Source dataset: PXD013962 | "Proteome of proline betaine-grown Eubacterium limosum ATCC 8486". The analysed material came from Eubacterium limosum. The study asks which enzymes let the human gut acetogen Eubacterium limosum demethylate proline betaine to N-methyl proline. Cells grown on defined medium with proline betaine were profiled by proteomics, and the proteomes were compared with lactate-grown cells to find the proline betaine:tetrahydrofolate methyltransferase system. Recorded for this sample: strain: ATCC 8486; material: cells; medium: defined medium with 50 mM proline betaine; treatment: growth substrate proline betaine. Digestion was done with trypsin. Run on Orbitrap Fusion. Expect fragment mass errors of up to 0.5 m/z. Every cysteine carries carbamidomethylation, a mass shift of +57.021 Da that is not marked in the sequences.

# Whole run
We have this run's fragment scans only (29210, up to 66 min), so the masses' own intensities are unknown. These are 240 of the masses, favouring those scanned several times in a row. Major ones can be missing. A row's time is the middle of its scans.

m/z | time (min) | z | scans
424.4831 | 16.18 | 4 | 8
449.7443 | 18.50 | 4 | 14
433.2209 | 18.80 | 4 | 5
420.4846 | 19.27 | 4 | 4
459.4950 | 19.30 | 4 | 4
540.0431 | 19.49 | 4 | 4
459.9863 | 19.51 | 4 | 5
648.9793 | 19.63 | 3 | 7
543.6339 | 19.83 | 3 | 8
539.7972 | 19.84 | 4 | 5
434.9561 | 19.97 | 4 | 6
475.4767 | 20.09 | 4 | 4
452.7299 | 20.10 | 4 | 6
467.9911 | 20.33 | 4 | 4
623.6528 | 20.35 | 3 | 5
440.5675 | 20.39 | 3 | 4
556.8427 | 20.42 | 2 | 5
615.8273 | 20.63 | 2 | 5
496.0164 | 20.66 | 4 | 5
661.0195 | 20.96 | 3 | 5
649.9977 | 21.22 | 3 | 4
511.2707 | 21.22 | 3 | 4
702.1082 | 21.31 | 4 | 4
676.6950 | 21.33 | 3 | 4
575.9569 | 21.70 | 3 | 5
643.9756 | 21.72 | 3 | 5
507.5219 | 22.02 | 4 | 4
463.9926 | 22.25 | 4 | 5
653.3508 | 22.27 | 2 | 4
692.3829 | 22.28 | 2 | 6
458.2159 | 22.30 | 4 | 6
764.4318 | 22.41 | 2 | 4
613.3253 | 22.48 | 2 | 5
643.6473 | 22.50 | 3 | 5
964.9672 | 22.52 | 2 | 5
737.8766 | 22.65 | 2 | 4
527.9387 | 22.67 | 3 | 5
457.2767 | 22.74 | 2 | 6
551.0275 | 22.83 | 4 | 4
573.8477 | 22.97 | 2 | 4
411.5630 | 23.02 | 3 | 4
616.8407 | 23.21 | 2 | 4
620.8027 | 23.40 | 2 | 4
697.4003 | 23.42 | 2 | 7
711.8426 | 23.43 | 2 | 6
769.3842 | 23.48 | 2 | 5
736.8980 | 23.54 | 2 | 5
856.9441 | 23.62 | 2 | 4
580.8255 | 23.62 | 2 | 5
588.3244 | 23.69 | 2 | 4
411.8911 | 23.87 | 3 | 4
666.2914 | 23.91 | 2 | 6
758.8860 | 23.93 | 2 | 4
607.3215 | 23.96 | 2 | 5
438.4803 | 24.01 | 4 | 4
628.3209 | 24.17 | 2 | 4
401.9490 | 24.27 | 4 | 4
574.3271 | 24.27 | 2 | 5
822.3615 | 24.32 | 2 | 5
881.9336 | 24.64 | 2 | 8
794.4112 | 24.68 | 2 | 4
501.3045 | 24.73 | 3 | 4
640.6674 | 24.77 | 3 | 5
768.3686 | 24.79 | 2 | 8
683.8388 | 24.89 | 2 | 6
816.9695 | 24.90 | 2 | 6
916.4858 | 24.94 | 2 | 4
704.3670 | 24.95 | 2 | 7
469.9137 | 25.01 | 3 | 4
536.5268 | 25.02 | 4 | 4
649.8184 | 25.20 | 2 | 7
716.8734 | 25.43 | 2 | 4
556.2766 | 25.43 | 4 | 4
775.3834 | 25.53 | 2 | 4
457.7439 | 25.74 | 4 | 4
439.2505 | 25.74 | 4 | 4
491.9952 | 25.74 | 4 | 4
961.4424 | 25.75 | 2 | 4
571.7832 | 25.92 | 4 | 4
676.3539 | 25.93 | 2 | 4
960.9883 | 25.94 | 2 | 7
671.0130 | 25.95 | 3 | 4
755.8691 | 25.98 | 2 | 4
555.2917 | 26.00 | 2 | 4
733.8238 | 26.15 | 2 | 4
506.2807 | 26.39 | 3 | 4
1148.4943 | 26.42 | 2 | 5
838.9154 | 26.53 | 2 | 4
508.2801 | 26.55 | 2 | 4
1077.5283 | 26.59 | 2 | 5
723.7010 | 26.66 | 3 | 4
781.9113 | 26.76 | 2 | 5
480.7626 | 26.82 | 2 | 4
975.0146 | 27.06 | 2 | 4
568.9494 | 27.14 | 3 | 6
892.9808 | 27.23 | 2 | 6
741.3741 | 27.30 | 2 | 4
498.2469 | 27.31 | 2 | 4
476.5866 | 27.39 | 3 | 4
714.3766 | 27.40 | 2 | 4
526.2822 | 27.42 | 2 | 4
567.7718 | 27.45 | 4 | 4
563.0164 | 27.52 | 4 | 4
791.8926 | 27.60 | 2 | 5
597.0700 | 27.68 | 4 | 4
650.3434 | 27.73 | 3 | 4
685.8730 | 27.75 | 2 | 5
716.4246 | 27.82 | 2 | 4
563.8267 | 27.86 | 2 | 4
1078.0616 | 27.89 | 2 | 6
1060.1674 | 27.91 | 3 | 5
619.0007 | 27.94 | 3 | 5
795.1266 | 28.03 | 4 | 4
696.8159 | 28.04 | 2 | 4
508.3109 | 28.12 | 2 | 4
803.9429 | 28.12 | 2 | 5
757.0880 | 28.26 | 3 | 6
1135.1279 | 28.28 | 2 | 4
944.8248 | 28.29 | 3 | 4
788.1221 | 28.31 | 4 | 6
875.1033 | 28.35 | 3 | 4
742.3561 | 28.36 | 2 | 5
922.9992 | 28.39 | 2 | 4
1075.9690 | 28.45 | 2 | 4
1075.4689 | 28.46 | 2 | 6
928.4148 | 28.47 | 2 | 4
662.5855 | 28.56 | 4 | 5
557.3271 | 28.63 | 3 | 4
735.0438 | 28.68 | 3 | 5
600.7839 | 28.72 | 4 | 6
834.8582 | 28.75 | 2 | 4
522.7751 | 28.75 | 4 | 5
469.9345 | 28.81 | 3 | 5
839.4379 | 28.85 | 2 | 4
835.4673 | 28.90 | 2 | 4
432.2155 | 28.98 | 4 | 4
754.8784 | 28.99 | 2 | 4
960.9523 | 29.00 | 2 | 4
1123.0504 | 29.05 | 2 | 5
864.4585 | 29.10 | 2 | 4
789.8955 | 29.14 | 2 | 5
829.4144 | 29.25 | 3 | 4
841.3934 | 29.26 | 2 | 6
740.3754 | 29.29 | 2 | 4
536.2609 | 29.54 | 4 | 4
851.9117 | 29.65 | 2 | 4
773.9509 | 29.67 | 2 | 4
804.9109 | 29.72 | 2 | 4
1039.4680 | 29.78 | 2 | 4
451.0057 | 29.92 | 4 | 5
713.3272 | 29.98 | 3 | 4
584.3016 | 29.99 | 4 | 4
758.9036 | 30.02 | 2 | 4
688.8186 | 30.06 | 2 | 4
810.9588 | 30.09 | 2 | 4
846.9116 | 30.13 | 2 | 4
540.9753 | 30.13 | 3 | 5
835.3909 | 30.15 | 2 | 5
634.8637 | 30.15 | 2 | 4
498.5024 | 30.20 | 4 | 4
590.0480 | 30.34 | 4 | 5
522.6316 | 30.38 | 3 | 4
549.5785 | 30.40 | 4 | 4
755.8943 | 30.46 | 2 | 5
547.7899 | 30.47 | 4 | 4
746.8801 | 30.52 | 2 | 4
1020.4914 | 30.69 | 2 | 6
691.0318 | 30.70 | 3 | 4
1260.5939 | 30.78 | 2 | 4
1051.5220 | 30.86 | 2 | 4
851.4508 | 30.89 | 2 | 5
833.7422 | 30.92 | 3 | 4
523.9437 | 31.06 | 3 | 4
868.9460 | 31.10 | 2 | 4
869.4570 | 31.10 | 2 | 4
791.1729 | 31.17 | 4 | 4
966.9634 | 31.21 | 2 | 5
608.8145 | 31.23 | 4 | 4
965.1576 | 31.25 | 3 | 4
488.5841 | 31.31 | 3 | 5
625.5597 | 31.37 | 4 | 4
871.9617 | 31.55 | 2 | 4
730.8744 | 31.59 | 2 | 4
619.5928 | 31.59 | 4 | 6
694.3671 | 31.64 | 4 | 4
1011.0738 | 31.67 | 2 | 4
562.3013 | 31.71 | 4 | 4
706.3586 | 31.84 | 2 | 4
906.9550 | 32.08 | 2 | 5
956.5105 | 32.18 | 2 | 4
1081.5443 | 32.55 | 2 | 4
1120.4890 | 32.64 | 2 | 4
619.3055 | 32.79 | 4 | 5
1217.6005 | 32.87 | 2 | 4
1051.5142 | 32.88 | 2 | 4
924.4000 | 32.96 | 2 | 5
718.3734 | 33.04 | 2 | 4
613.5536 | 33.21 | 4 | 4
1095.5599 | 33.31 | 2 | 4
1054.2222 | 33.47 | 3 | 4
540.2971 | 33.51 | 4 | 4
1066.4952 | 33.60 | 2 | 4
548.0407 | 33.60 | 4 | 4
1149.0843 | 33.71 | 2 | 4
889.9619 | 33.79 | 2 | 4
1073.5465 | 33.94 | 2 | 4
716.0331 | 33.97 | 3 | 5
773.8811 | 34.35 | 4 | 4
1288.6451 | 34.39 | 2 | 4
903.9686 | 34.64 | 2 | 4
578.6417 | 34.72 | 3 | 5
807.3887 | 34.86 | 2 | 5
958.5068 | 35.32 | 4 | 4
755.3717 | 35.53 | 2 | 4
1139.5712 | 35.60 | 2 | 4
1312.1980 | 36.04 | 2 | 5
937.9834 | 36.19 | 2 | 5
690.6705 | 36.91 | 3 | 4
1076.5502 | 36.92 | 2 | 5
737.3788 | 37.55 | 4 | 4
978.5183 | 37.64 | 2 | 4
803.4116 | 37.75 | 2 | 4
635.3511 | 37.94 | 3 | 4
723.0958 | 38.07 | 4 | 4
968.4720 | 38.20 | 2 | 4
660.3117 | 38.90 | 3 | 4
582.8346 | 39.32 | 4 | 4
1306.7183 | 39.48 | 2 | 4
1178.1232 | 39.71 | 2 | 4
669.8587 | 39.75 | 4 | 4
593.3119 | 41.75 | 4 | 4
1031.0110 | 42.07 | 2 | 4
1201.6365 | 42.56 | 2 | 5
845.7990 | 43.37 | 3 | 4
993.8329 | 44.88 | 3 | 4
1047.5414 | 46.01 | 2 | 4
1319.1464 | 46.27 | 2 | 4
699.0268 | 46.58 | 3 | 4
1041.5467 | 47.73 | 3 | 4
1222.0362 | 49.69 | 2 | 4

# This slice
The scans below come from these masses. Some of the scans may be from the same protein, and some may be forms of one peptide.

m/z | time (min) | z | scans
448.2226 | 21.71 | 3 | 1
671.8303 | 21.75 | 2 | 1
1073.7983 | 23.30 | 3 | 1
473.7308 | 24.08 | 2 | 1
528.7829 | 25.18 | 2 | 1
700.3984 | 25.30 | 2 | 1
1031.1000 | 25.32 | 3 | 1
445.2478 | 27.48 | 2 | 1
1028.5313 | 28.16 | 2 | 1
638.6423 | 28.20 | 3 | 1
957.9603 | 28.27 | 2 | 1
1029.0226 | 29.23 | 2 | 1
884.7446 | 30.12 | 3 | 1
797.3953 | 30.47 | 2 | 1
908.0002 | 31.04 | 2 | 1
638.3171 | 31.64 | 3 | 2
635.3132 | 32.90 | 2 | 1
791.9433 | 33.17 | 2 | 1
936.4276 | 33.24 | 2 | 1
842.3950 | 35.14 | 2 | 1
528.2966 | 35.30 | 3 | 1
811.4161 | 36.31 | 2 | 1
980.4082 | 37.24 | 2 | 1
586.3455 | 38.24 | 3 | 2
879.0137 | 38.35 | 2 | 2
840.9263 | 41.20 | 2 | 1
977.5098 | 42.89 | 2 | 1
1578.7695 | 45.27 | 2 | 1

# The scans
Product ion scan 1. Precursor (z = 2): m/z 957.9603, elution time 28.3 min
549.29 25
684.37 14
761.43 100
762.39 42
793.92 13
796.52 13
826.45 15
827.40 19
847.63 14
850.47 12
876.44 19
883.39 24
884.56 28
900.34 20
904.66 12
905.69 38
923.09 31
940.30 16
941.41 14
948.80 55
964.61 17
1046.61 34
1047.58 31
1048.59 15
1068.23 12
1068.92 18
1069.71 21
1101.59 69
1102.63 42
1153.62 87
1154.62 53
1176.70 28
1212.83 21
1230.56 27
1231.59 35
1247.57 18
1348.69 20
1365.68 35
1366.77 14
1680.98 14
Peak identities: y4+ at 549.29 | y6+ +PD at 761.43 | y7+ +D at 876.44 | y9+ +PK at 1101.59 | y10+ +E at 1230.56 | y13++ +ENI at 793.92 | y14++ +I at 850.47 | b6+ at 684.37 | b10+ at 1153.62 | b12+ +PD at 1365.68 | b15++ +WES at 884.56 | b7-NH3+ at 796.52 | b12-NH3+ at 1348.69 | p-H2O++ at 948.80 | y6+ M+1 at 762.39 | y9+ M+1 at 1102.63 | b10+ M+1 at 1154.62 | b12+ M+1 at 1366.77
Proposed peptide: DVIENIEPKDPDWESK as its M+1 isotope [0.99]
Source protein: Nicotinate-nucleotide--dimethylbenzimidazole phosphoribosyltransferase (cobT, A0AAC9QSG4)

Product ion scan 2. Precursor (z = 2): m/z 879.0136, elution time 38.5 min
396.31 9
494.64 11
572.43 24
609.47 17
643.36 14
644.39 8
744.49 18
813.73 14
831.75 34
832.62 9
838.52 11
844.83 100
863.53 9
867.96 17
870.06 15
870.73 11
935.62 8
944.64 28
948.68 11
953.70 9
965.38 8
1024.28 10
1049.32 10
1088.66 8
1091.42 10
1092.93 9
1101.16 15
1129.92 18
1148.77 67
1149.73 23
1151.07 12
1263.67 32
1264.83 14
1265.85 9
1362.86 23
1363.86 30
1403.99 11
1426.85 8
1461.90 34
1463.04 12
Peak identities: y6+ at 572.43 | y7+ +A at 643.36 | y8+ +T at 744.49 | y9+ +S at 831.75 | y10+ +I at 944.64 | y12+ +GF at 1148.77 | y13+ +D at 1263.67 | y14+ +V at 1362.86 | y15+ +V at 1461.90 | b6+ at 609.47 | b15+ at 1426.85 | p-H2O++ at 870.06 | y9+ M+1 at 832.62 | y12+ M+1 at 1149.73 | y13+ M+1 at 1264.83 | y15+ M+1 at 1463.04
Proposed peptide: VPVVVDGFISTAGALIAK [0.99]
Source protein: Nicotinate-nucleotide--dimethylbenzimidazole phosphoribosyltransferase (cobT, A0AAC9QSG4)

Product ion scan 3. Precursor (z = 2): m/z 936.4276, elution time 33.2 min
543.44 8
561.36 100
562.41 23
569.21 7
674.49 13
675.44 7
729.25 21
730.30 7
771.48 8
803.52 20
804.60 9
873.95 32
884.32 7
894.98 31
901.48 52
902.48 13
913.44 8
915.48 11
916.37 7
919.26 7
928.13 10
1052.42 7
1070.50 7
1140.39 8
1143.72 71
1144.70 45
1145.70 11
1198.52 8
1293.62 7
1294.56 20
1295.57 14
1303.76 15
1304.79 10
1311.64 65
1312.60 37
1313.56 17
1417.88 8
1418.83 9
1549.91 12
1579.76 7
Peak identities: y5+ at 561.36 | y6+ +I at 674.49 | y7+ +E at 803.52 | y11+ at 1143.72 | y12+ +C at 1303.76 | y13+ +N at 1417.88 | b4+ at 569.21 | b5+ +C at 729.25 | b7+ +PS at 913.44 | b10+ +GVE at 1198.52 | b11+ +I at 1311.64 | y5-H2O+ at 543.44 | b9-NH3+ at 1052.42 | b11-H2O+ at 1293.62 | b11-NH3+ at 1294.56 | y5+ M+1 at 562.41 | y6+ M+1 at 675.44 | b5+ M+1 at 730.30 | y7+ M+1 at 804.60 | y11+ M+1 at 1144.70 | b11-NH3+ M+1 at 1295.57 | y12+ M+1 at 1304.79 | b11+ M+1 at 1312.60 | y13+ M+1 at 1418.83
Proposed peptide: YCMNCPSGVEIPGLFK [0.99]
Source protein: Fe-S oxidoreductase (B2M23_10615, A0AAC9QUK7)

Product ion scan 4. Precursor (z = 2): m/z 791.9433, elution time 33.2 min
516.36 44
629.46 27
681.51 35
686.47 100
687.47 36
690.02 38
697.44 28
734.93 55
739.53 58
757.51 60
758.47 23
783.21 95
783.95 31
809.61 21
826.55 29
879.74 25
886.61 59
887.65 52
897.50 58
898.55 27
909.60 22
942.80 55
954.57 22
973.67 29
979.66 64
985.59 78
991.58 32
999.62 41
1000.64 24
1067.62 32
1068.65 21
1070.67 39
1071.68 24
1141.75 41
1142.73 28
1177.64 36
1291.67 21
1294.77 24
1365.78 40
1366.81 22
Peak identities: y5+ at 516.36 | y6+ +I at 629.46 | y7+ +G at 686.47 | y8+ +A at 757.51 | y9+ +E at 886.61 | y10+ +L at 999.62 | y11+ +A at 1070.67 | y12+ +A at 1141.75 | b7+ at 697.44 | b8+ +E at 826.55 | b9+ +A at 897.50 | b10+ +G at 954.57 | b11+ +I at 1067.62 | b13+ +NI at 1294.77 | b14+ +A at 1365.78 | p-H2O++ at 783.21 | y7+ M+1 at 687.47 | y8+ M+1 at 758.47 | b9+ M+1 at 898.55 | y10+ M+1 at 1000.64 | b11+ M+1 at 1068.65 | y11+ M+1 at 1071.68 | y12+ M+1 at 1142.73 | b14+ M+1 at 1366.81
Proposed peptide: EQAIAALEAGINIAAK [0.99]
Source protein: Nicotinate-nucleotide--dimethylbenzimidazole phosphoribosyltransferase (cobT, A0AAC9QSG4)

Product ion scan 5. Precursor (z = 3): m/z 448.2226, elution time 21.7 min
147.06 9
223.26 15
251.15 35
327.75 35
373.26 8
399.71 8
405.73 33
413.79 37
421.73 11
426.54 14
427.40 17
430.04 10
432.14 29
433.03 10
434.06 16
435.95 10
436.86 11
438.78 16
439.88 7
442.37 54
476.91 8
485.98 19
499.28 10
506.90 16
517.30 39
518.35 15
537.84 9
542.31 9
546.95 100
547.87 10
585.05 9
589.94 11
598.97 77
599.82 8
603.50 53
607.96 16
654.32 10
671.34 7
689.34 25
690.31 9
Peak identities: y1+ +K at 147.06 | y3+ +PE at 373.26 | y5+ +GS at 517.30 | y6+ +H at 654.32 | y6++ at 327.75 | y10++ at 546.95 | y11++ +L at 603.50 | b2+ +HL at 251.15 | b5+ +GFS at 542.31 | b6+ +F at 689.34 | b7++ +H at 413.79 | b9++ +GS at 485.98 | b11++ +PE at 598.97 | b11+++ at 399.71 | y5-H2O+ at 499.28 | b6-H2O+ at 671.34 | b9-H2O++ at 476.91 | b11-H2O++ at 589.94 | b6+ M+1 at 690.31
Proposed peptide: HLGFSFHGSPEK [0.99]
Source protein: Fe-S oxidoreductase (B2M23_10615, A0AAC9QUK7)

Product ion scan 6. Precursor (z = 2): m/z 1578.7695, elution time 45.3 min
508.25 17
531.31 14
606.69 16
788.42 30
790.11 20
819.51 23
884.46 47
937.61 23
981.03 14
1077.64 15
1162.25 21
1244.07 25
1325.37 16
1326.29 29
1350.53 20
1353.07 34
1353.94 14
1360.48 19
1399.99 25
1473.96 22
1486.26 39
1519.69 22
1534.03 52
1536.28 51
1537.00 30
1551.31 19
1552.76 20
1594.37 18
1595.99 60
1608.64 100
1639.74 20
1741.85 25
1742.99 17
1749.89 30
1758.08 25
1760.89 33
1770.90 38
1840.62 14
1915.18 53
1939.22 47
Peak identities: y4+ at 508.25 | y8+ at 937.61 | y12+ at 1350.53 | y14+ +AM at 1552.76 | y15+ +S at 1639.74 | y16+ +M at 1770.90 | y18+ +SG at 1915.18 | y25++ at 1326.29 | y22-H2O++ at 1162.25 | a8+ at 788.42
Proposed peptide: YAASLPNVLTVLSGMSAMDQVADNISTMEK [0.90]
Source protein: Fe-S oxidoreductase (B2M23_10615, A0AAC9QUK7)

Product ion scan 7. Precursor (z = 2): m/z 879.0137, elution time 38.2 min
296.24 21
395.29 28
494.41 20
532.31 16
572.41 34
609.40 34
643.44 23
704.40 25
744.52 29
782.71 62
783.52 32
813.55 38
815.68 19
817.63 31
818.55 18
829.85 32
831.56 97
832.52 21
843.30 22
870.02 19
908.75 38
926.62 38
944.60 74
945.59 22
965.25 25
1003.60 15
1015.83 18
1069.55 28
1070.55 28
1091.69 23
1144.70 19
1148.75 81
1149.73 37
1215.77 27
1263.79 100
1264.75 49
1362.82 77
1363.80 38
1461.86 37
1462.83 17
Same precursor as scan 2 and at about the same time. The peaks in common include that scan's y7+, y8+, y9+, y10+, y12+, y13+, y14+ and y15+.
Peak identities: y6+ at 572.41 | y7+ +A at 643.44 | y8+ +T at 744.52 | y9+ +S at 831.56 | y10+ +I at 944.60 | y11+ +F at 1091.69 | y12+ +G at 1148.75 | y13+ +D at 1263.79 | y14+ +V at 1362.82 | y15+ +V at 1461.86 | y17++ +PV at 829.85 | b3+ +VPV at 296.24 | b4+ +V at 395.29 | b5+ +V at 494.41 | b6+ +D at 609.40 | b8+ +GF at 813.55 | b9+ +I at 926.62 | p-H2O++ at 870.02 | y9+ M+1 at 832.52 | y10+ M+1 at 945.59 | y12+ M+1 at 1149.73 | y13+ M+1 at 1264.75 | y14+ M+1 at 1363.80 | y15+ M+1 at 1462.83
Proposed peptide: VPVVVDGFISTAGALIAK [0.99]
Source protein: Nicotinate-nucleotide--dimethylbenzimidazole phosphoribosyltransferase (cobT, A0AAC9QSG4)

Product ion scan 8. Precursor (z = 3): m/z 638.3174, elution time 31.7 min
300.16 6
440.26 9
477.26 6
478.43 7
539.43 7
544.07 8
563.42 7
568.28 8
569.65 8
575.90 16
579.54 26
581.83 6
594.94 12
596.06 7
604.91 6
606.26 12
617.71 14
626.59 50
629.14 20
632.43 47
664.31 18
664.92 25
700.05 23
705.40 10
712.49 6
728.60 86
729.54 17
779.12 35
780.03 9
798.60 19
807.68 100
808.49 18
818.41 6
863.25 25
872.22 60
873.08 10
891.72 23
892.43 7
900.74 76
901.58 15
Peak identities: y4+ at 477.26 | y5+ +E at 606.26 | y6+ +V at 705.40 | y7+ +L at 818.41 | y8++ +H at 478.43 | y9++ +M at 544.07 | y10++ +A at 579.54 | y11++ +V at 629.14 | y12++ +A at 664.31 | y13++ +A at 700.05 | y14++ +G at 728.60 | y15++ +T at 779.12 | y16++ +G at 807.68 | y17++ +E at 872.22 | y17+++ at 581.83 | y18++ +G at 900.74 | b13++ at 604.91 | b5-H2O+ at 440.26 | b7-H2O+ at 568.28 | b12-H2O++ at 539.43 | y16-H2O++ or b16++ at 798.60 | p-H2O+++ at 632.43
Proposed peptide: LGEGTGAAVAMHLVECAAR [0.99]
Source protein: Nicotinate-nucleotide--dimethylbenzimidazole phosphoribosyltransferase (cobT, A0AAC9QSG4)

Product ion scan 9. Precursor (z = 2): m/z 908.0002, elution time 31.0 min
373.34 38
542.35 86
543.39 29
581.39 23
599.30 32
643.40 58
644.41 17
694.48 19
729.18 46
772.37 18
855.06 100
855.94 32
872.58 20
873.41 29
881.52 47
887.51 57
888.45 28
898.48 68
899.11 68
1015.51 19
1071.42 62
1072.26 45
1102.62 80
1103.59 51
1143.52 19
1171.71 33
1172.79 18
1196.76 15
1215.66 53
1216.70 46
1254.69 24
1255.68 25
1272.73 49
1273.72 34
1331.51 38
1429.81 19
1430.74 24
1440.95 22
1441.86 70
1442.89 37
Peak identities: y3+ +EPK at 373.34 | y6+ +ENI at 729.18 | b11+ at 1215.66 | b6-H2O+ at 599.30 | p-H2O++ at 899.11 | b11+ M+1 at 1216.70
Proposed peptide: MSALTLKEVIENIEPK [0.60]
Source protein: a variant or close relative of Nicotinate-nucleotide--dimethylbenzimidazole phosphoribosyltransferase (cobT, A0AAC9QSG4), if the peptide is right

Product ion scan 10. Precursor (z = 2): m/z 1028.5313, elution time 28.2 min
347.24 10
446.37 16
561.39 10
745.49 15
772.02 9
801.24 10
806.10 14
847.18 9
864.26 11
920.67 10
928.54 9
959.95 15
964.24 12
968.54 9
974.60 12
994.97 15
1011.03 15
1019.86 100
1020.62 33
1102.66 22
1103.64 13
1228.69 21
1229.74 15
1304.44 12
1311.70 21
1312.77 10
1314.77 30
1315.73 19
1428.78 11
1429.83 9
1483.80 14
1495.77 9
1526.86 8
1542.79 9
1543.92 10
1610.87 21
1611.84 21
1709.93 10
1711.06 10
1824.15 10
Peak identities: y3+ +LSK at 347.24 | y4+ +V at 446.37 | y5+ +D at 561.39 | y7+ +AL at 745.49 | y9+ +ND at 974.60 | y10+ +K at 1102.66 | y12+ +PD at 1314.77 | y13+ +N at 1428.78 | y14+ +N at 1542.79 | y14++ at 772.02 | y16++ +AL at 864.26 | y17++ +I at 920.67 | y18++ +S at 964.24 | b12+ at 1311.70 | b14+ +AL at 1495.77 | b15+ +D at 1610.87 | b15++ at 806.10 | b16+ +V at 1709.93 | p-H2O++ at 1019.86 | y10+ M+1 at 1103.64 | b12+ M+1 at 1312.77 | y12+ M+1 at 1315.73 | y13+ M+1 at 1429.83 | y14+ M+1 at 1543.92 | b15+ M+1 at 1611.84 | b16+ M+1 at 1711.06
Proposed peptide: ESIALNNPDKNDALDVLSK [0.99]
Source protein: Nicotinate-nucleotide--dimethylbenzimidazole phosphoribosyltransferase (cobT, A0AAC9QSG4)

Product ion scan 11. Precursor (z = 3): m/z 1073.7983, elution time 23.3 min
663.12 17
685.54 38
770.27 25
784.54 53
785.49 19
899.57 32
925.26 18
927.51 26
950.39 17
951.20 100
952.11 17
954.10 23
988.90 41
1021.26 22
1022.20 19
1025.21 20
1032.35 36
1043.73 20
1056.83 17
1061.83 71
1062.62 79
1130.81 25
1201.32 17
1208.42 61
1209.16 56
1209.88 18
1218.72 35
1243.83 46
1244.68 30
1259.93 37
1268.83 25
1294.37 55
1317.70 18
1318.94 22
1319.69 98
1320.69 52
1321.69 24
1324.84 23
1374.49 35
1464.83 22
Peak identities: y6+ at 685.54 | y7+ +V at 784.54 | y8+ +D at 899.57 | y12+ at 1324.84 | y12++ at 663.12 | y21++ at 1243.83 | y22++ +T at 1294.37 | y23++ +C at 1374.49 | b10+ at 1208.42 | b20++ at 1218.72 | b26+++ or y26-H2O+++ at 1025.21 | y7+ M+1 at 785.49
Proposed peptide: QESQCTACDQCTEHCPQSIDVPEALKK [0.90]
Source protein: Fe-S oxidoreductase (B2M23_10615, A0AAC9QUK7)

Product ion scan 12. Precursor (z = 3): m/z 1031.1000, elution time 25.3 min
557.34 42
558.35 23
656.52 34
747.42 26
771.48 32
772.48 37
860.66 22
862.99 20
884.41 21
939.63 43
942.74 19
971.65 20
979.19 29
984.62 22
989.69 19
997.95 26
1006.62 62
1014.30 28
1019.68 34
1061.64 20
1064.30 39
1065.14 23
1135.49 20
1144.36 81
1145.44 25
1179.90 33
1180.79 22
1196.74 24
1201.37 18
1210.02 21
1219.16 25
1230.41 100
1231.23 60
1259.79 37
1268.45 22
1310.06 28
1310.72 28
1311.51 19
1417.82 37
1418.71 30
Compared with scan 11, this peptide measures about 128.09 Da lighter. Moved by the same mass, divided by the ion's charge: that scan's y6+ to 557.34 (y5+ here), y7+ to 656.52 (y6+ here), y8+ to 771.48 (y7+ here), y12+ to 1196.74 (y11+ here), y21++ to 1179.90 (y20++ here).
Peak identities: y5+ at 557.34 | y6+ +V at 656.52 | y7+ +D at 771.48 | y8+ +I at 884.41 | y9+ +S at 971.65 | y11+ +PQ at 1196.74 | y13++ +HC at 747.42 | y16++ +CTE at 942.74 | y17++ +Q at 1006.62 | y18++ +D at 1064.30 | y19++ +C at 1144.36 | y20++ +A at 1179.90 | y21++ +T at 1230.41 | y22++ +C at 1310.06 | y24++ +SQ at 1417.82 | b21++ at 1268.45 | b15-H2O++ or y24-H2O+++ at 939.63
Proposed peptide: QESQCTACDQCTEHCPQSIDVPEALK [0.99]
Source protein: Fe-S oxidoreductase (B2M23_10615, A0AAC9QUK7)

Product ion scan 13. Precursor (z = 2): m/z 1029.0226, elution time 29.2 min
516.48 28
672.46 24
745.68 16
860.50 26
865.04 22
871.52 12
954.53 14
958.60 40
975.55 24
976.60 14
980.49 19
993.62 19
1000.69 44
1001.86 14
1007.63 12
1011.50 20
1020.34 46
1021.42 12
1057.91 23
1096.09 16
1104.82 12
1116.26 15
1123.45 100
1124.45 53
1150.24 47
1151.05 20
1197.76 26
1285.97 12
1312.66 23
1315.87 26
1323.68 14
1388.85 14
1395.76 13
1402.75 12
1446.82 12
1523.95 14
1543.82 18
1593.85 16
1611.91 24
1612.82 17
Peak identities: y7+ at 745.68 | y8+ +D at 860.50 | y9+ +N[+0.9840] at 975.55 | y12+ +PDK at 1315.87 | y14+ +NN at 1543.82 | b9+ at 954.53 | b11+ +KN[+0.9840] at 1197.76 | b12+ +D at 1312.66 | b15+ +ALD at 1611.91 | y9-NH3+ at 958.60 | b15-H2O+ at 1593.85 | p-H2O++ at 1020.34 | y9+ M+1 at 976.60 | b15+ M+1 at 1612.82
Proposed peptide: ESIALNNPDKN[+0.9840]DALDVLSK [0.90]
Source protein: Nicotinate-nucleotide--dimethylbenzimidazole phosphoribosyltransferase (cobT, A0AAC9QSG4)

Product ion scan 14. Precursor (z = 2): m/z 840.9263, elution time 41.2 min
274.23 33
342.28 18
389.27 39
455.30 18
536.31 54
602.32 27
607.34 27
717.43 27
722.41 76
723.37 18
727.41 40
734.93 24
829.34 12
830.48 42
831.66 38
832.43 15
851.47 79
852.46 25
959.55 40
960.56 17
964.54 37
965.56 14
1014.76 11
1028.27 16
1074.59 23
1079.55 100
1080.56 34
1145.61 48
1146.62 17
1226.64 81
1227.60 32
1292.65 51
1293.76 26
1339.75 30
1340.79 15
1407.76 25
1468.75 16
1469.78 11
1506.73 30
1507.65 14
Peak identities: y2+ +VR at 274.23 | y3+ +D at 389.27 | y4+ +F at 536.31 | y5+ +A at 607.34 | y6+ +D at 722.41 | y7+ +E at 851.47 | y8+ +L at 964.54 | y9+ +D at 1079.55 | y10+ +F at 1226.64 | y11+ +L at 1339.75 | y12+ +E at 1468.75 | y12++ at 734.93 | b3+ +VLE at 342.28 | b4+ +L at 455.30 | b5+ +F at 602.32 | b6+ +D at 717.43 | b7+ +L at 830.48 | b8+ +E at 959.55 | b9+ +D at 1074.59 | b10+ +A at 1145.61 | b11+ +F at 1292.65 | b12+ +D at 1407.76 | b13+ +V at 1506.73 | y6+ M+1 at 723.37 | y7+ M+1 at 852.46 | b8+ M+1 at 960.56 | y8+ M+1 at 965.56 | y9+ M+1 at 1080.56 | b10+ M+1 at 1146.62 | y10+ M+1 at 1227.60 | b11+ M+1 at 1293.76 | y11+ M+1 at 1340.79 | y12+ M+1 at 1469.78 | b13+ M+1 at 1507.65
Proposed peptide: VLELFDLEDAFDVR [0.99]
Source protein: Uncharacterized protein (B2M23_20240, A0AAC9W540)

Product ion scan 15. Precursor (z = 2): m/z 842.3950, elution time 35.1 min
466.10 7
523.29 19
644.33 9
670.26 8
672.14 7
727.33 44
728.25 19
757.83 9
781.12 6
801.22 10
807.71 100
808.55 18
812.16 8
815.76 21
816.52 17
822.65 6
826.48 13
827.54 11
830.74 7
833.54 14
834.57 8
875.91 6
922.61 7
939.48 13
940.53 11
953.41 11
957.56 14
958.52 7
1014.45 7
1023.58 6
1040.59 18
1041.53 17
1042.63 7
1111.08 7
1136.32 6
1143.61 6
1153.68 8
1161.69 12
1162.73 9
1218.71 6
Peak identities: y4+ at 523.29 | y5+ +F at 670.26 | y6+ +G at 727.33 | y8+ +IL at 953.41 | y9+ +S at 1040.59 | y10+ +I at 1153.68 | b6+ at 644.33 | b9+ +SIL at 957.56 | b10+ +G at 1014.45 | b11+ +F at 1161.69 | b12+ +G at 1218.71 | y9-NH3+ at 1023.58 | b8-H2O+ at 826.48 | b9-H2O+ at 939.48 | b11-H2O+ at 1143.61 | p-H2O++ at 833.54 | y6+ M+1 at 728.25 | b9+ M+1 at 958.52 | b11+ M+1 at 1162.73
Proposed peptide: NTEDAISILGFGCMR [0.99]
Source protein: Fe-S oxidoreductase (B2M23_10615, A0AAC9QUK7)

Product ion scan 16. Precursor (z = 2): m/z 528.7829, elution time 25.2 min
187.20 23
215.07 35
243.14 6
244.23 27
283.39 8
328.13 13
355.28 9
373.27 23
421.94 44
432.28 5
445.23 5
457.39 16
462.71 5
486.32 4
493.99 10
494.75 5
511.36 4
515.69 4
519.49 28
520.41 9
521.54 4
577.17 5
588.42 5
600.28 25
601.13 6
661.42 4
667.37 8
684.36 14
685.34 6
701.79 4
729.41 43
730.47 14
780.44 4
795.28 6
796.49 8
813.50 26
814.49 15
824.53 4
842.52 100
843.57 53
Peak identities: y2+ +PK at 244.23 | y3+ +E at 373.27 | y4+ +I at 486.32 | y5+ +N at 600.28 | y6+ +E at 729.41 | y7+ +I at 842.52 | y7++ at 421.94 | b2+ +DV at 215.07 | b3+ +I at 328.13 | b4+ +E at 457.39 | b6+ +NI at 684.36 | b7+ +E at 813.50 | y3-H2O+ at 355.28 | y7-H2O+ at 824.53 | b6-NH3+ at 667.37 | b7-NH3+ at 796.49 | a2+ at 187.20 | y5+ M+1 at 601.13 | b6+ M+1 at 685.34 | y6+ M+1 at 730.47 | b7+ M+1 at 814.49 | y7+ M+1 at 843.57
Proposed peptide: DVIENIEPK [0.99]
Source protein: Nicotinate-nucleotide--dimethylbenzimidazole phosphoribosyltransferase (cobT, A0AAC9QSG4)

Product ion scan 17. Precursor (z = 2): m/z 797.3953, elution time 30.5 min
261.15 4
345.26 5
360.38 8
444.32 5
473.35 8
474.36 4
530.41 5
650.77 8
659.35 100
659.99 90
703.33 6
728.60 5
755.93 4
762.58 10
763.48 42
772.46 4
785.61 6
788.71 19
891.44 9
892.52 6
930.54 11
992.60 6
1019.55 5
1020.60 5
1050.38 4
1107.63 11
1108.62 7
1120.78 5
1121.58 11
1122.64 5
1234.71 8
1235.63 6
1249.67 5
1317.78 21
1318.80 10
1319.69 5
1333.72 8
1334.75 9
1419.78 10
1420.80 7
Peak identities: y2+ +NK at 261.15 | y3+ +V at 360.38 | y4+ +L at 473.35 | y8+ at 891.44 | y9+ +E at 1020.60 | y10+ +S at 1107.63 | y12+ +PL at 1317.78 | y12++ at 659.35 | b6+ at 703.33 | b10+ at 1121.58 | b11+ +L at 1234.71 | b12+ +V at 1333.72 | b7-H2O+ at 772.46 | a13+ at 1419.78 | p-H2O++ at 788.71 | y8+ M+1 at 892.52 | y10+ M+1 at 1108.62 | b10+ M+1 at 1122.64 | b11+ M+1 at 1235.63 | y12+ M+1 at 1318.80
Proposed peptide: FEPLSESEMALVNK [0.99]
Source protein: Fe-S oxidoreductase (B2M23_10615, A0AAC9QUK7)

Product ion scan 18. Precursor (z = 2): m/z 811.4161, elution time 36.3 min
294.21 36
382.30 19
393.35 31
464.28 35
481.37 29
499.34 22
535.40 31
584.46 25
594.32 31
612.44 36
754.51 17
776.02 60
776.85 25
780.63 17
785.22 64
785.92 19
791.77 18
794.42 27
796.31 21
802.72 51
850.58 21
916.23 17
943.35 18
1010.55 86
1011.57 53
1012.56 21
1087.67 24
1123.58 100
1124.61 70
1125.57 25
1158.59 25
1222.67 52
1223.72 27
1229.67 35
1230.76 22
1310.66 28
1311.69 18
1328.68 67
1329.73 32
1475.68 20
Peak identities: y2+ +FK at 294.21 | y3+ +V at 393.35 | y4+ +A at 464.28 | y5+ +A at 535.40 | y8+ +DEA at 850.58 | y9+ +C at 1010.55 | y10+ +L at 1123.58 | y11+ +V at 1222.67 | b6+ at 499.34 | b7+ +L at 612.44 | b11+ at 1087.67 | b12+ +A at 1158.59 | b13+ +A at 1229.67 | b14+ +V at 1328.68 | b15+ +F at 1475.68 | b5-H2O+ at 382.30 | b6-H2O+ at 481.37 | b7-H2O+ at 594.32 | b14-H2O+ at 1310.66 | a7+ at 584.46 | y14++ or b8-H2O+ at 754.51 | p-H2O++ at 802.72 | y9+ M+1 at 1011.57 | y10+ M+1 at 1124.61 | y11+ M+1 at 1223.72 | b13+ M+1 at 1230.76 | b14-H2O+ M+1 at 1311.69 | b14+ M+1 at 1329.73
Proposed peptide: GGTLAVLCDEAAAVFK [0.99]
Source protein: Fe-S oxidoreductase (B2M23_10615, A0AAC9QUK7)

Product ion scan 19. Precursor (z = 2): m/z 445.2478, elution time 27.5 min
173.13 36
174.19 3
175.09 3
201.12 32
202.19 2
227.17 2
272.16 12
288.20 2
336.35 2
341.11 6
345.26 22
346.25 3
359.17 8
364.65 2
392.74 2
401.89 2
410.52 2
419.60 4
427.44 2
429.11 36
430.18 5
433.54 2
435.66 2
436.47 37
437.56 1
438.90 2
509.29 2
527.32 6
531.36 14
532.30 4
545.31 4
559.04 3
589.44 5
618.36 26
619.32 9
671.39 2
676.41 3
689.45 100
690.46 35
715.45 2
Peak identities: y2+ +LR at 288.20 | y3+ +G at 345.26 | y4+ +W at 531.36 | y5+ +S at 618.36 | y6+ +A at 689.45 | b2+ +SL at 201.12 | b3+ +A at 272.16 | b4+ +S at 359.17 | b5+ +W at 545.31 | b7+ +GL at 715.45 | y6-H2O+ at 671.39 | b4-H2O+ at 341.11 | b5-H2O+ at 527.32 | a2+ at 173.13 | p-H2O++ at 436.47 | y4+ M+1 at 532.30 | y5+ M+1 at 619.32 | y6+ M+1 at 690.46
Proposed peptide: SLASWGLR [0.99]
Source protein: Fe-S oxidoreductase (B2M23_10615, A0AAC9QUK7)

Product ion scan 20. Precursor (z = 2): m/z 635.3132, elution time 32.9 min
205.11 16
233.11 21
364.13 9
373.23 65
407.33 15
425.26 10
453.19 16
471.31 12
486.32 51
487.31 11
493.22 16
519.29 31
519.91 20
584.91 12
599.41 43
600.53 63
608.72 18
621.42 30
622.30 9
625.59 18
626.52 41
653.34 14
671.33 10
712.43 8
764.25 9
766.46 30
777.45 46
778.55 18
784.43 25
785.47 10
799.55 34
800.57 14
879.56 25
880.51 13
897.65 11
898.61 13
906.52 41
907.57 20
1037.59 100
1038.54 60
Peak identities: y3+ +FLK at 407.33 | y5+ +DV at 621.42 | y7+ +GV at 777.45 | y8+ +E at 906.52 | y9+ +M at 1037.59 | y9++ at 519.29 | y10++ +M at 584.91 | b2+ +TM at 233.11 | b3+ +M at 364.13 | b4+ +E at 493.22 | b7+ +GVD at 764.25 | a2+ at 205.11 | p-H2O++ at 626.52 | y5+ M+1 at 622.30 | y7+ M+1 at 778.55 | y8+ M+1 at 907.57 | y9+ M+1 at 1038.54
Proposed peptide: TMMEGVDVFLK [0.99]
Source protein: Uncharacterized protein (B2M23_20240, A0AAC9W540)

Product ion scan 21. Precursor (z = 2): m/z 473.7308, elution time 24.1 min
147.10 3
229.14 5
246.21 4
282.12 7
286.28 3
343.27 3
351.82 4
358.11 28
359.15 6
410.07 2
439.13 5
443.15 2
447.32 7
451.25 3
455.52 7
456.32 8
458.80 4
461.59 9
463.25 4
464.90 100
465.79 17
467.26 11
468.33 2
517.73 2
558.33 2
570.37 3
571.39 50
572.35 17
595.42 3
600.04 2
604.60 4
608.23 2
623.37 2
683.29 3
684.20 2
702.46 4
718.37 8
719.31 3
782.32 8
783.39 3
Peak identities: y1+ +K at 147.10 | y2+ +V at 246.21 | y5+ +PDL at 571.39 | y5++ at 286.28 | y6+ +M at 702.46 | y6++ at 351.82 | y4-H2O+ at 456.32 | b3-H2O+ at 358.11 | b6-H2O+ at 683.29 | b7-H2O+ at 782.32 | p-H2O++ at 464.90 | b3-H2O+ M+1 at 359.15 | y5+ M+1 at 572.35 | b7-H2O+ M+1 at 783.39
Proposed peptide: EDMPDLVK [0.99]
Source protein: Nicotinate-nucleotide--dimethylbenzimidazole phosphoribosyltransferase (cobT, A0AAC9QSG4)

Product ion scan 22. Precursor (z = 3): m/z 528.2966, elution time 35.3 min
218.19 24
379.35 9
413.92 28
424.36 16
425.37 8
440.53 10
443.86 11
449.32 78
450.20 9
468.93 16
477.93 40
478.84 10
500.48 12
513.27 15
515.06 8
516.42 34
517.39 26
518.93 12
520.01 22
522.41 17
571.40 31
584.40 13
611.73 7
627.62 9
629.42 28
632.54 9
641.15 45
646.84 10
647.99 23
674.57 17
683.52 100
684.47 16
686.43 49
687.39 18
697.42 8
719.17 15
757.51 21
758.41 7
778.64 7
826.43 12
The same neutral mass as scan 4, in a different charge state, but 2 min later. The peaks in common include that scan's b7+, b8+, y5+, y6+, y7+ and y8+.
Peak identities: y2+ +AK at 218.19 | y5+ +NIA at 516.42 | y6+ +I at 629.42 | y7+ +G at 686.43 | y8+ +A at 757.51 | y8++ at 379.35 | y9++ +E at 443.86 | y10++ +L at 500.48 | y12++ +AA at 571.40 | b5+ at 513.27 | b6+ +A at 584.40 | b7+ +L at 697.42 | b8+ +E at 826.43 | b8++ at 413.92 | b9++ +A at 449.32 | b10++ +G at 477.93 | b13++ +INI at 647.99 | b14++ +A at 683.52 | b10-H2O++ at 468.93 | b14-H2O++ at 674.57 | b15++ or y15-NH3++ at 719.17 | p-H2O+++ at 522.41 | y7+ M+1 at 687.39 | y8+ M+1 at 758.41
Proposed peptide: EQAIAALEAGINIAAK [0.99]
Source protein: Nicotinate-nucleotide--dimethylbenzimidazole phosphoribosyltransferase (cobT, A0AAC9QSG4)

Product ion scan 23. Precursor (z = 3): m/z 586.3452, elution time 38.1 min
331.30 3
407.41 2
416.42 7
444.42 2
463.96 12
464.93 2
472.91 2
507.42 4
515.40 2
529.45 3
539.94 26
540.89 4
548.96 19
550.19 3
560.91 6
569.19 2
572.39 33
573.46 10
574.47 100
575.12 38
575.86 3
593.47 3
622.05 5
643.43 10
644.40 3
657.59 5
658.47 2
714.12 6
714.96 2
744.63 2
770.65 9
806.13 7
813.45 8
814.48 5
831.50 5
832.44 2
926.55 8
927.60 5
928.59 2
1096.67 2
Same neutral mass as scan 7, in a different charge state and at about the same time. The peaks in common include scan 7's b8+, b9+, y6+, y7+ and y9+.
Peak identities: y3+ +IAK at 331.30 | y4+ +L at 444.42 | y5+ +A at 515.40 | y6+ +G at 572.39 | y7+ +A at 643.43 | y9+ +ST at 831.50 | y9++ at 416.42 | y10++ +I at 472.91 | y12++ +GF at 574.47 | b8+ at 813.45 | b9+ +I at 926.55 | b10++ +S at 507.42 | b12++ +TA at 593.47 | b13++ +G at 622.05 | b16++ +ALI at 770.65 | b17++ +A at 806.13 | b11-H2O++ at 548.96 | b9++ or y10-H2O++ at 463.96 | y6+ M+1 at 573.46 | y7+ M+1 at 644.40 | y9+ M+1 at 832.44
Proposed peptide: VPVVVDGFISTAGALIAK [0.99]
Source protein: Nicotinate-nucleotide--dimethylbenzimidazole phosphoribosyltransferase (cobT, A0AAC9QSG4)

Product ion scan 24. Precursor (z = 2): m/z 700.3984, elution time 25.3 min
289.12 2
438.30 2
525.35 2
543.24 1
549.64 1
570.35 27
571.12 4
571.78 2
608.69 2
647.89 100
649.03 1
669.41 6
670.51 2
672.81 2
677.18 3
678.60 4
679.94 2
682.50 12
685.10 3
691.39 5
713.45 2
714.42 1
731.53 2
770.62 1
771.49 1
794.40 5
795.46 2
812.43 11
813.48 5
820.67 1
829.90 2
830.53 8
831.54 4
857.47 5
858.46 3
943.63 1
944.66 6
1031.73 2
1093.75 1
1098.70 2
Peak identities: y2+ +NR at 289.12 | y5+ +PAI at 570.35 | y6+ +V at 669.41 | y8+ +ST at 857.47 | y9+ +S at 944.66 | y10+ +S at 1031.73 | b9+ at 830.53 | b9-H2O+ at 812.43 | p-H2O++ at 691.39 | y6+ M+1 at 670.51 | b9-H2O+ M+1 at 813.48 | b9+ M+1 at 831.54 | y8+ M+1 at 858.46
Proposed peptide: IAIASSSTVPAINR [0.99]
Source protein: Uncharacterized protein (B2M23_20240, A0AAC9W540)

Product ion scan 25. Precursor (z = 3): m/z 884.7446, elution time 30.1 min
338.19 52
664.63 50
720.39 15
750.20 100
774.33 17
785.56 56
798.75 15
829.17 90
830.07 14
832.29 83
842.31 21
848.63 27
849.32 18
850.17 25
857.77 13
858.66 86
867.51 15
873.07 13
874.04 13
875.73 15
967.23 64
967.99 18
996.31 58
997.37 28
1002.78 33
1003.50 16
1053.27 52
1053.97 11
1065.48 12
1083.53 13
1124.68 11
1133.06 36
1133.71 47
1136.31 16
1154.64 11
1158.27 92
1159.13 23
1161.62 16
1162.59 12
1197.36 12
Peak identities: y2+ +YR at 338.19 | y6+ at 774.33 | y13++ at 750.20 | y14++ +A at 785.56 | y15++ +S at 829.17 | y17++ +YL at 967.23 | y18++ +A at 1002.78 | y19++ +T at 1053.27 | y20++ +C at 1133.06 | y21++ +Q at 1197.36 | y22+++ +M at 842.31 | b7+ at 720.39 | b9+ +YL at 996.31 | b10+ +S at 1083.53 | b11+ +A at 1154.64 | b22++ at 1158.27 | b11-H2O+ at 1136.31 | b10-H2O+ or b20++ at 1065.48 | b9+ M+1 at 997.37
Proposed peptide: AGMQCTAYLSAPEGQVDVHLADYR [0.99]
Source protein: Uncharacterized protein (B2M23_20240, A0AAC9W540)

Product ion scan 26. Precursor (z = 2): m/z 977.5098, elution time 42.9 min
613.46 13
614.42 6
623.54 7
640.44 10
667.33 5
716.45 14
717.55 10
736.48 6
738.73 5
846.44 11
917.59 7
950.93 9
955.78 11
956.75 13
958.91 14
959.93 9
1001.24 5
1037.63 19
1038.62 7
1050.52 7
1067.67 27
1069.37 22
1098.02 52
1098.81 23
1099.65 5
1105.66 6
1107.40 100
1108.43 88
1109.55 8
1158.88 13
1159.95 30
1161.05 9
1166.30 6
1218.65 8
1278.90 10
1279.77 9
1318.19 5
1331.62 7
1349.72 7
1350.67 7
Peak identities: y7+ at 736.48 | y10+ +GMI at 1037.63 | y13+ +GIA at 1278.90 | y14+ +A at 1349.72 | b9+ at 846.44 | b10+ +A at 917.59 | b12+ +GM at 1105.66 | b13+ +I at 1218.65 | y10+ M+1 at 1038.62 | y13+ M+1 at 1279.77 | y14+ M+1 at 1350.67
Proposed peptide: VGGYDIAGIAGMILGAAYNK [0.90]
Source protein: Nicotinate-nucleotide--dimethylbenzimidazole phosphoribosyltransferase (cobT, A0AAC9QSG4)

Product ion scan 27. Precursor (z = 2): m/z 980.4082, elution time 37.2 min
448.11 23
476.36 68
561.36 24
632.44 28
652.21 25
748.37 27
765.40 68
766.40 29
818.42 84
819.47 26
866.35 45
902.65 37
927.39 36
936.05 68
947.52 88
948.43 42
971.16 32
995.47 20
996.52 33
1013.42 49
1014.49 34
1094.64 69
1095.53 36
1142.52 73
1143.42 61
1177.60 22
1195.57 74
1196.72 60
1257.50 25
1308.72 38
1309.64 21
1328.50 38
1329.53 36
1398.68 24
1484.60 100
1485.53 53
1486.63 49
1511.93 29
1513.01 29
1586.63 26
Peak identities: y5+ at 476.36 | y7+ +GV at 632.44 | y9+ +DA at 818.42 | y10+ +E at 947.52 | y11+ +F at 1094.64 | y12+ +T at 1195.57 | y13+ +L at 1308.72 | b5+ at 652.21 | b6+ +L at 765.40 | b7+ +T at 866.35 | b8+ +F at 1013.42 | b9+ +E at 1142.52 | b10+ +D at 1257.50 | b11+ +A at 1328.50 | b13+ +GV at 1484.60 | y12-H2O+ at 1177.60 | b6-NH3+ at 748.37 | b8-H2O+ at 995.47 | p-H2O++ at 971.16 | b6+ M+1 at 766.40 | y9+ M+1 at 819.47 | y10+ M+1 at 948.43 | b8+ M+1 at 1014.49 | y11+ M+1 at 1095.53 | b9+ M+1 at 1143.42 | y12+ M+1 at 1196.72 | y13+ M+1 at 1309.64 | b11+ M+1 at 1329.53 | b13+ M+1 at 1485.53
Proposed peptide: CMNDMLTFEDAGVTN[+0.9840]GLA [0.80]
Source protein: Nicotinate-nucleotide--dimethylbenzimidazole phosphoribosyltransferase (cobT, A0AAC9QSG4), if the peptide is right

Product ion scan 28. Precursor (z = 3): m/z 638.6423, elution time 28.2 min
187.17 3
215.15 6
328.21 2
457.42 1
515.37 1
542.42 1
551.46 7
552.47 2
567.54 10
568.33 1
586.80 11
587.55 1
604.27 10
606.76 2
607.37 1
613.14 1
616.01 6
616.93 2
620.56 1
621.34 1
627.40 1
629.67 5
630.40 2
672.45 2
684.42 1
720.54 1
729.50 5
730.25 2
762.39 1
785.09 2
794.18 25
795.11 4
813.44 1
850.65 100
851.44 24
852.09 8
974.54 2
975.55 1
Relative to scan 16, this peptide measures about 857.35 Da heavier. The peaks in common include that scan's b2+ and b3+. Moved by the same mass, divided by the ion's charge: that scan's y7++ to 850.65 (y14++ here).
Peak identities: y9++ at 551.46 | y10++ +E at 616.01 | y11++ +I at 672.45 | y12++ +N at 729.50 | y13++ +E at 794.18 | y14++ +I at 850.65 | y14+++ at 567.54 | b2+ +DV at 215.15 | b3+ +I at 328.21 | y10-H2O++ at 606.76 | a2+ at 187.17
Proposed peptide: DVIENIEPKDPDWESK [0.90]
Source protein: Nicotinate-nucleotide--dimethylbenzimidazole phosphoribosyltransferase (cobT, A0AAC9QSG4)

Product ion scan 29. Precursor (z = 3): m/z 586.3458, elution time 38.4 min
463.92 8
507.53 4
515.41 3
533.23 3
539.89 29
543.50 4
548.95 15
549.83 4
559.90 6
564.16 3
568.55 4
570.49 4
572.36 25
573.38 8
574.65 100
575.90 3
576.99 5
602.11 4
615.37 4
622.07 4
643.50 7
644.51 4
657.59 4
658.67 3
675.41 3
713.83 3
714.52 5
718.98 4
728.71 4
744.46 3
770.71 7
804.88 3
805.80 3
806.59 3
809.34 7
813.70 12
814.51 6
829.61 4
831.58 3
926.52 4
Same precursor as scan 23 and at about the same time. Shared peaks include scan 23's b9+, y5+, y6+, y7+, y9+ and y12++.
Peak identities: y5+ at 515.41 | y6+ +G at 572.36 | y7+ +A at 643.50 | y8+ +T at 744.46 | y9+ +S at 831.58 | y12++ +GFI at 574.65 | b9+ at 926.52 | b11-H2O++ at 548.95 | y6+ M+1 at 573.38 | y7+ M+1 at 644.51
Proposed peptide: VPVVVDGFISTAGALIAK [0.90]
Source protein: Nicotinate-nucleotide--dimethylbenzimidazole phosphoribosyltransferase (cobT, A0AAC9QSG4)

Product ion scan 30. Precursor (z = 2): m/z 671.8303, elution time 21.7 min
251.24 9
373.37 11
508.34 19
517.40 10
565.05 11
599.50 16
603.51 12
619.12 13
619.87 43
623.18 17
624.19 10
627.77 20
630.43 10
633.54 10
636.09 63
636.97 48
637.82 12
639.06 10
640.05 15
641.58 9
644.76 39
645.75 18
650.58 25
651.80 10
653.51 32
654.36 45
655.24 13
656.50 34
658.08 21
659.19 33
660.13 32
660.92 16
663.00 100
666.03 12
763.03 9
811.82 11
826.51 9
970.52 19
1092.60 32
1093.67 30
Same neutral mass as scan 5, in a different charge state and at about the same time. Shared peaks include that scan's b2+, y3+, y5+, y6+ and y11++.
Peak identities: y3+ +PEK at 373.37 | y5+ +GS at 517.40 | y6+ +H at 654.36 | y10+ at 1092.60 | y11++ +L at 603.51 | b2+ +HL at 251.24 | b7+ at 826.51 | b9+ +GS at 970.52 | p-H2O++ at 663.00 | y6+ M+1 at 655.24
Proposed peptide: HLGFSFHGSPEK [0.90]
Source protein: Fe-S oxidoreductase (B2M23_10615, A0AAC9QUK7)

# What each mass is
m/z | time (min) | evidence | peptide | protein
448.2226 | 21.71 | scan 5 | HLGFSFHGSPEK | Fe-S oxidoreductase (A0AAC9QUK7)
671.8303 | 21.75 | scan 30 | HLGFSFHGSPEK | Fe-S oxidoreductase (A0AAC9QUK7)
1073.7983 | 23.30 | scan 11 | QESQCTACDQCTEHCPQSIDVPEALKK | Fe-S oxidoreductase (A0AAC9QUK7)
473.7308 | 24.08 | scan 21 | EDMPDLVK | cobT
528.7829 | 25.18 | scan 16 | DVIENIEPK | cobT
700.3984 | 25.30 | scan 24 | IAIASSSTVPAINR | Uncharacterized protein (A0AAC9W540)
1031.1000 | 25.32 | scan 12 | QESQCTACDQCTEHCPQSIDVPEALK | Fe-S oxidoreductase (A0AAC9QUK7)
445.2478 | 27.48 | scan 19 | SLASWGLR | Fe-S oxidoreductase (A0AAC9QUK7)
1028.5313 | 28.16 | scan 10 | ESIALNNPDKNDALDVLSK | cobT
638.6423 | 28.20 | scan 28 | DVIENIEPKDPDWESK | cobT
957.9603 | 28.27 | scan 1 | DVIENIEPKDPDWESK as its M+1 isotope | cobT
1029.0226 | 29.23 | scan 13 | ESIALNNPDKN[+0.9840]DALDVLSK | cobT
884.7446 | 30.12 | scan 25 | AGMQCTAYLSAPEGQVDVHLADYR | Uncharacterized protein (A0AAC9W540)
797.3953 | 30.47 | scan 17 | FEPLSESEMALVNK | Fe-S oxidoreductase (A0AAC9QUK7)
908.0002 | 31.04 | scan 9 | MSALTLKEVIENIEPK (uncertain) | a variant or close relative of cobT, if the peptide is right
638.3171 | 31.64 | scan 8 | LGEGTGAAVAMHLVECAAR | cobT
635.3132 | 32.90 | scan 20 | TMMEGVDVFLK | Uncharacterized protein (A0AAC9W540)
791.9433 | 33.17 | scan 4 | EQAIAALEAGINIAAK | cobT
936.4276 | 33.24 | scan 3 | YCMNCPSGVEIPGLFK | Fe-S oxidoreductase (A0AAC9QUK7)
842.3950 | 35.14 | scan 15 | NTEDAISILGFGCMR | Fe-S oxidoreductase (A0AAC9QUK7)
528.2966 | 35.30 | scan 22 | EQAIAALEAGINIAAK | cobT
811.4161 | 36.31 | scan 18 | GGTLAVLCDEAAAVFK | Fe-S oxidoreductase (A0AAC9QUK7)
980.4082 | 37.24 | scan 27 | CMNDMLTFEDAGVTN[+0.9840]GLA (uncertain) | cobT, if the peptide is right
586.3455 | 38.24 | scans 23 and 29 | VPVVVDGFISTAGALIAK | cobT
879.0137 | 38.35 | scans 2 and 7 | VPVVVDGFISTAGALIAK | cobT
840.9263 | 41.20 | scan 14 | VLELFDLEDAFDVR | Uncharacterized protein (A0AAC9W540)
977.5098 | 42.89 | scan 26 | VGGYDIAGIAGMILGAAYNK | cobT
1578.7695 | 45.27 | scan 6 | YAASLPNVLTVLSGMSAMDQVADNISTMEK | Fe-S oxidoreductase (A0AAC9QUK7)

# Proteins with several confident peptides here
- Scans 1, 2, 4, 7, 8, 10, 13, 16, 21, 22, 23, 26, 28 and 29: 8 peptides of Nicotinate-nucleotide--dimethylbenzimidazole phosphoribosyltransferase (cobT, A0AAC9QSG4). These scans cover residues 8-23, 120-127, 152-167, 226-282 and 322-340 of its 358 residues. Scans 9 and 27 may belong here too.
- Scans 3, 5, 6, 11, 12, 15, 17, 18, 19 and 30: 9 peptides of Fe-S oxidoreductase (B2M23_10615, A0AAC9QUK7). These scans cover residues 8-22, 149-160, 209-224, 231-282, 300-315 and 341-367 of its 376 residues.
- Scans 14, 20, 24 and 25: 4 peptides of Uncharacterized protein (B2M23_20240, A0AAC9W540). These scans cover residues 88-98, 107-134 and 180-203 of its 218 residues.